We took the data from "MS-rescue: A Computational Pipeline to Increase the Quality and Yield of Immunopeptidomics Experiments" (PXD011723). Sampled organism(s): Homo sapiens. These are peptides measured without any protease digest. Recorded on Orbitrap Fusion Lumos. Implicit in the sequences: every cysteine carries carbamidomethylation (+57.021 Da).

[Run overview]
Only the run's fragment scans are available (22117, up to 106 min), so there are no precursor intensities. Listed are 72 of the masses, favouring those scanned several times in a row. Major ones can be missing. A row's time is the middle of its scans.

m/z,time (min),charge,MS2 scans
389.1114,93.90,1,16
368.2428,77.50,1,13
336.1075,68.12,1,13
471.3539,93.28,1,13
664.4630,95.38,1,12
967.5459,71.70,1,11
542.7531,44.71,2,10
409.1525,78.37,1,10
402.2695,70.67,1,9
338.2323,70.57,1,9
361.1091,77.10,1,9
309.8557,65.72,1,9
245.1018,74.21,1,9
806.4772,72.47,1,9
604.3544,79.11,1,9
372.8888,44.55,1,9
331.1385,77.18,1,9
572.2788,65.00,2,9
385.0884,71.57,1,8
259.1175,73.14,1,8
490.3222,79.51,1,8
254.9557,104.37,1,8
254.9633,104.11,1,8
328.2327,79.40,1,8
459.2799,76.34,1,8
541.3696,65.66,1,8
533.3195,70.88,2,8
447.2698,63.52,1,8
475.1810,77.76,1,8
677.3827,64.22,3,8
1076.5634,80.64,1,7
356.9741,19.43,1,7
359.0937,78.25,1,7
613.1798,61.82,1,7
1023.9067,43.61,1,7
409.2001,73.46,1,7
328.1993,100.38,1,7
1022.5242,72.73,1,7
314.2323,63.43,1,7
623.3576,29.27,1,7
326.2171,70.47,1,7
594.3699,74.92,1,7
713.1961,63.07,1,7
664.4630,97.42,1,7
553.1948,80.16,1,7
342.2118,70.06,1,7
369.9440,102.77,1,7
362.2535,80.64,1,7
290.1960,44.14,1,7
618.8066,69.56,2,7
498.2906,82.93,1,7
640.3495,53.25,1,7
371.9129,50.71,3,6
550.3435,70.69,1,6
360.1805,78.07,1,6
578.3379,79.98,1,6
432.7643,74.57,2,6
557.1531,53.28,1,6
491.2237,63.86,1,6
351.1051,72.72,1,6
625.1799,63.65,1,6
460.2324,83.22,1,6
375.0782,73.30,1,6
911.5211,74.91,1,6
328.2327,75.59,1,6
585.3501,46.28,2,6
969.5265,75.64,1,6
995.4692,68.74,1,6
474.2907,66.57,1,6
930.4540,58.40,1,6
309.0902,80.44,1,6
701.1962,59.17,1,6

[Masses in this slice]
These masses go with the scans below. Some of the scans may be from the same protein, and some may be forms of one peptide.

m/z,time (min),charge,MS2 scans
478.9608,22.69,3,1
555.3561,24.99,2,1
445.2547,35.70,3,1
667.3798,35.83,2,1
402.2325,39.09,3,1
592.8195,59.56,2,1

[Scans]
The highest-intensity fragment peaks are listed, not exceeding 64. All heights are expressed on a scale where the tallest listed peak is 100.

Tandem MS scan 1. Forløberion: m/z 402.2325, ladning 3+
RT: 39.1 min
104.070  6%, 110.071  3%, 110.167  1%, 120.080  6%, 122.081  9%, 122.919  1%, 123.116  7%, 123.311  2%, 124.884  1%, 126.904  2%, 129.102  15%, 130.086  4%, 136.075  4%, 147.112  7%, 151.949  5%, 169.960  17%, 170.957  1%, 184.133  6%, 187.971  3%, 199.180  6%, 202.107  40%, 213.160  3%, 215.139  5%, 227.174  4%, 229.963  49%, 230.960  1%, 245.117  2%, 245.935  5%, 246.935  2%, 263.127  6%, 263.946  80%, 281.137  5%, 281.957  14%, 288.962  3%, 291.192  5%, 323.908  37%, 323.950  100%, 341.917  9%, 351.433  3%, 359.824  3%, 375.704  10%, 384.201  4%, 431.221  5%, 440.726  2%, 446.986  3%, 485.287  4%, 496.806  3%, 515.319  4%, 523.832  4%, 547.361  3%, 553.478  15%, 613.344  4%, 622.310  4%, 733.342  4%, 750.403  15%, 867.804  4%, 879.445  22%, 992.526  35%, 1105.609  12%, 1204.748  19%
Best candidate: VLLEHRFYK 0.99
Fragment assignments:
imm. H	110.071
imm. F	120.080
y1-H2O	129.102
y1-NH3	130.086
imm. Y	136.075
y1	147.112
b2	213.160
y5 2+	375.704
y6-H2O 2+	431.221
y4	613.344
y5	750.403
y6	879.445
y7	992.526
y8	1105.609

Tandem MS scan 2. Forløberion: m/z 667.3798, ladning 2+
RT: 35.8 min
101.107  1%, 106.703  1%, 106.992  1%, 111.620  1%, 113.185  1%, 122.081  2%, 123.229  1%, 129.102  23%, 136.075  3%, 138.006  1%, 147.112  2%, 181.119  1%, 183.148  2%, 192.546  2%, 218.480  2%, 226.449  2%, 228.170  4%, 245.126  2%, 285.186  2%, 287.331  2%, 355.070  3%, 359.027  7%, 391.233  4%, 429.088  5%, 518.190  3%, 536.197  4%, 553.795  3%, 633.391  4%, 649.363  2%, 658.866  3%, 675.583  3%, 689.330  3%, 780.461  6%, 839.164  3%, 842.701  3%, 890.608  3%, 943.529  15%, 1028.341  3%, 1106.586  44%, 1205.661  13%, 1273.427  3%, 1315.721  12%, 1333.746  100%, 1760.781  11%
Best candidate: KVYYFSKGTLK 0.99
Fragment assignments:
a1	101.107
y1-H2O	129.102
imm. Y	136.075
y1	147.112
b2	228.170
b3	391.233
y9 2+	553.795
y6	633.391
precursor-NH3 2+	658.866
y7	780.461
y8	943.529
y9	1106.586
y10	1205.661
precursor	1333.746

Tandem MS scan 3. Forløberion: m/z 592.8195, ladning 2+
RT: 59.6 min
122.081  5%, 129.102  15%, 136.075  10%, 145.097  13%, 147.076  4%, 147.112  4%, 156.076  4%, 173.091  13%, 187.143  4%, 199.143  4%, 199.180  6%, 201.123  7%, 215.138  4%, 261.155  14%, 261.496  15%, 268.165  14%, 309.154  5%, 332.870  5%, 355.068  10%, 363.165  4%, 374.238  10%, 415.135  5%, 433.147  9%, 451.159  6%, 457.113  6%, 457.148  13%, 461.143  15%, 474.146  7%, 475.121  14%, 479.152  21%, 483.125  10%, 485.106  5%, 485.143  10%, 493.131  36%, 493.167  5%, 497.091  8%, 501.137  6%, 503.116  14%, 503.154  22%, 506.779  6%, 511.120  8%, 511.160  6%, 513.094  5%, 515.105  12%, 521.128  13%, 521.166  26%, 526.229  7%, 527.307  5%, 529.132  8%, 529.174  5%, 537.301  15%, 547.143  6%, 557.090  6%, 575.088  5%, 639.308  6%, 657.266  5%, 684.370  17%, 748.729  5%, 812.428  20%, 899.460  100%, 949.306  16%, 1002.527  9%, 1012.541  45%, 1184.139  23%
Best candidate: ATLSQFYINK 0.99
Fragment assignments:
y1-H2O	129.102
imm. Y	136.075
a2	145.097
y1	147.112
b2	173.091
y2	261.155
b3-H2O	268.165
internal SQF	363.165
y3	374.238
y8 2+	506.779
internal SQFY	526.229
y4	537.301
y5	684.370
y6	812.428
y7	899.460
y8	1012.541

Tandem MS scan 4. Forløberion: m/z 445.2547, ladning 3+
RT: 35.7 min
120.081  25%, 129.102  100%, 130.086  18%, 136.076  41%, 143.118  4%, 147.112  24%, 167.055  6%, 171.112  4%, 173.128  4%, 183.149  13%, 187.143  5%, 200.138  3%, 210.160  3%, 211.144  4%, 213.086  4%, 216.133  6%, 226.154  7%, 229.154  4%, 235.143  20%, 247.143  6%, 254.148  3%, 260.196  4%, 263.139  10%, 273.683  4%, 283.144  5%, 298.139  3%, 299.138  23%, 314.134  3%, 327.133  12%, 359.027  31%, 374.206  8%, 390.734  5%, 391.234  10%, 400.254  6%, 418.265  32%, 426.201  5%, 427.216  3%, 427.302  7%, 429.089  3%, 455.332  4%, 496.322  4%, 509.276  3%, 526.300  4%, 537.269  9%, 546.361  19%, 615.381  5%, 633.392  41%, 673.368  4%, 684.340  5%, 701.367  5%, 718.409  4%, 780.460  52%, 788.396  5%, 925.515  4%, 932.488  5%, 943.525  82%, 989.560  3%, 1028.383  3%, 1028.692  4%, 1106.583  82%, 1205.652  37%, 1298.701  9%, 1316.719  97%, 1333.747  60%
The same neutral mass as scan 2, at another charge and at about the same time. The peaks in common include scan 2's b3, y1, y6, y7, y8, y9 and y10.
Best candidate: KVYYFSKGTLK 0.99
Fragment assignments:
imm. F	120.081
y1-H2O	129.102
y1-NH3	130.086
imm. Y	136.076
y1	147.112
b2-H2O	210.160
b2-NH3	211.144
internal SK	216.133
internal VY-CO	235.143
y2	260.196
internal VY	263.139
y5 2+	273.683
internal YY-CO	299.138
internal YY	327.133
b3-NH3	374.206
y7 2+	390.734
b3	391.234
y4-H2O	400.254
y4	418.265
internal VYY	426.201
b4-NH3	537.269
y5	546.361
y6-H2O	615.381
y6	633.392
a5	673.368
b5-NH3	684.340
b5	701.367
y7	780.460
b6	788.396
y8-H2O	925.515
y8	943.525
y9	1106.583
y10	1205.652
precursor	1333.747

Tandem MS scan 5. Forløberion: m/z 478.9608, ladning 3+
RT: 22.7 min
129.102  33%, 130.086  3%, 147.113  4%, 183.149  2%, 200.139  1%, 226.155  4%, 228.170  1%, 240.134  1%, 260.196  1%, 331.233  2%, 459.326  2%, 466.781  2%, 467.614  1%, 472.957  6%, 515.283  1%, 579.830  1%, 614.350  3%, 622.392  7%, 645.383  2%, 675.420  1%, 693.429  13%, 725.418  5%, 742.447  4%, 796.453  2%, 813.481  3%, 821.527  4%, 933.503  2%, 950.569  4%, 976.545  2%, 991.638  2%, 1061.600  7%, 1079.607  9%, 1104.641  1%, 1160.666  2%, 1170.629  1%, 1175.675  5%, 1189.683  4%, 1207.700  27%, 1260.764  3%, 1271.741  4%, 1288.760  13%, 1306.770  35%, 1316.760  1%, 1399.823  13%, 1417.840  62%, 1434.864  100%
Best candidate: KVKEEKAYKALK 0.99
Fragment assignments:
y1-H2O	129.102
y1-NH3	130.086
y1	147.113
internal KA	200.139
b2	228.170
y2	260.196
y3	331.233
y4	459.326
y8-H2O 2+	466.781
precursor-H2O 3+	472.957
internal KEEK	515.283
b10-NH3 2+	579.830
b5	614.350
y5	622.392
y6	693.429
b6-NH3	725.418
b6	742.447
b7-NH3	796.453
b7	813.481
y7	821.527
y8	950.569
b8	976.545
y9-H2O	1061.600
y9	1079.607
b9	1104.641
b10	1175.675
y10-H2O	1189.683
y10	1207.700
a11	1260.764
b11-NH3	1271.741
b11	1288.760
y11	1306.770
precursor	1434.864

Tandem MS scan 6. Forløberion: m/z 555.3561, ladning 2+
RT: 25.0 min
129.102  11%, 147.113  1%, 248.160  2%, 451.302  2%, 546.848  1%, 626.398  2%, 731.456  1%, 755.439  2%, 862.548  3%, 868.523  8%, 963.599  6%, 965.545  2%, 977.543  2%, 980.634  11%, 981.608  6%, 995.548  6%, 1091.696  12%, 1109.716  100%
Best candidate: KLLEKHITK 0.99
Fragment assignments:
y1-H2O	129.102
y1	147.113
y2	248.160
y5	626.398
b6-H2O	731.456
y6	755.439
b7	862.548
y7	868.523
b8	963.599
y8	981.608

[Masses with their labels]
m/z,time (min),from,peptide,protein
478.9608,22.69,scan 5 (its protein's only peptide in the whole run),KVKEEKAYKALK,LACTB (rests on one peptide)
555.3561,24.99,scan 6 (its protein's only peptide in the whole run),KLLEKHITK,ITPR3 (rests on one peptide)
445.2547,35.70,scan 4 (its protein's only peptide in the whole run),KVYYFSKGTLK,RPA1 (rests on one peptide)
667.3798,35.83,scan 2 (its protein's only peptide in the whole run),KVYYFSKGTLK,RPA1 (rests on one peptide)
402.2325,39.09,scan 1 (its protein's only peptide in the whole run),VLLEHRFYK,DEF8 (rests on one peptide)
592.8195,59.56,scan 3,ATLSQFYINK,KIFBP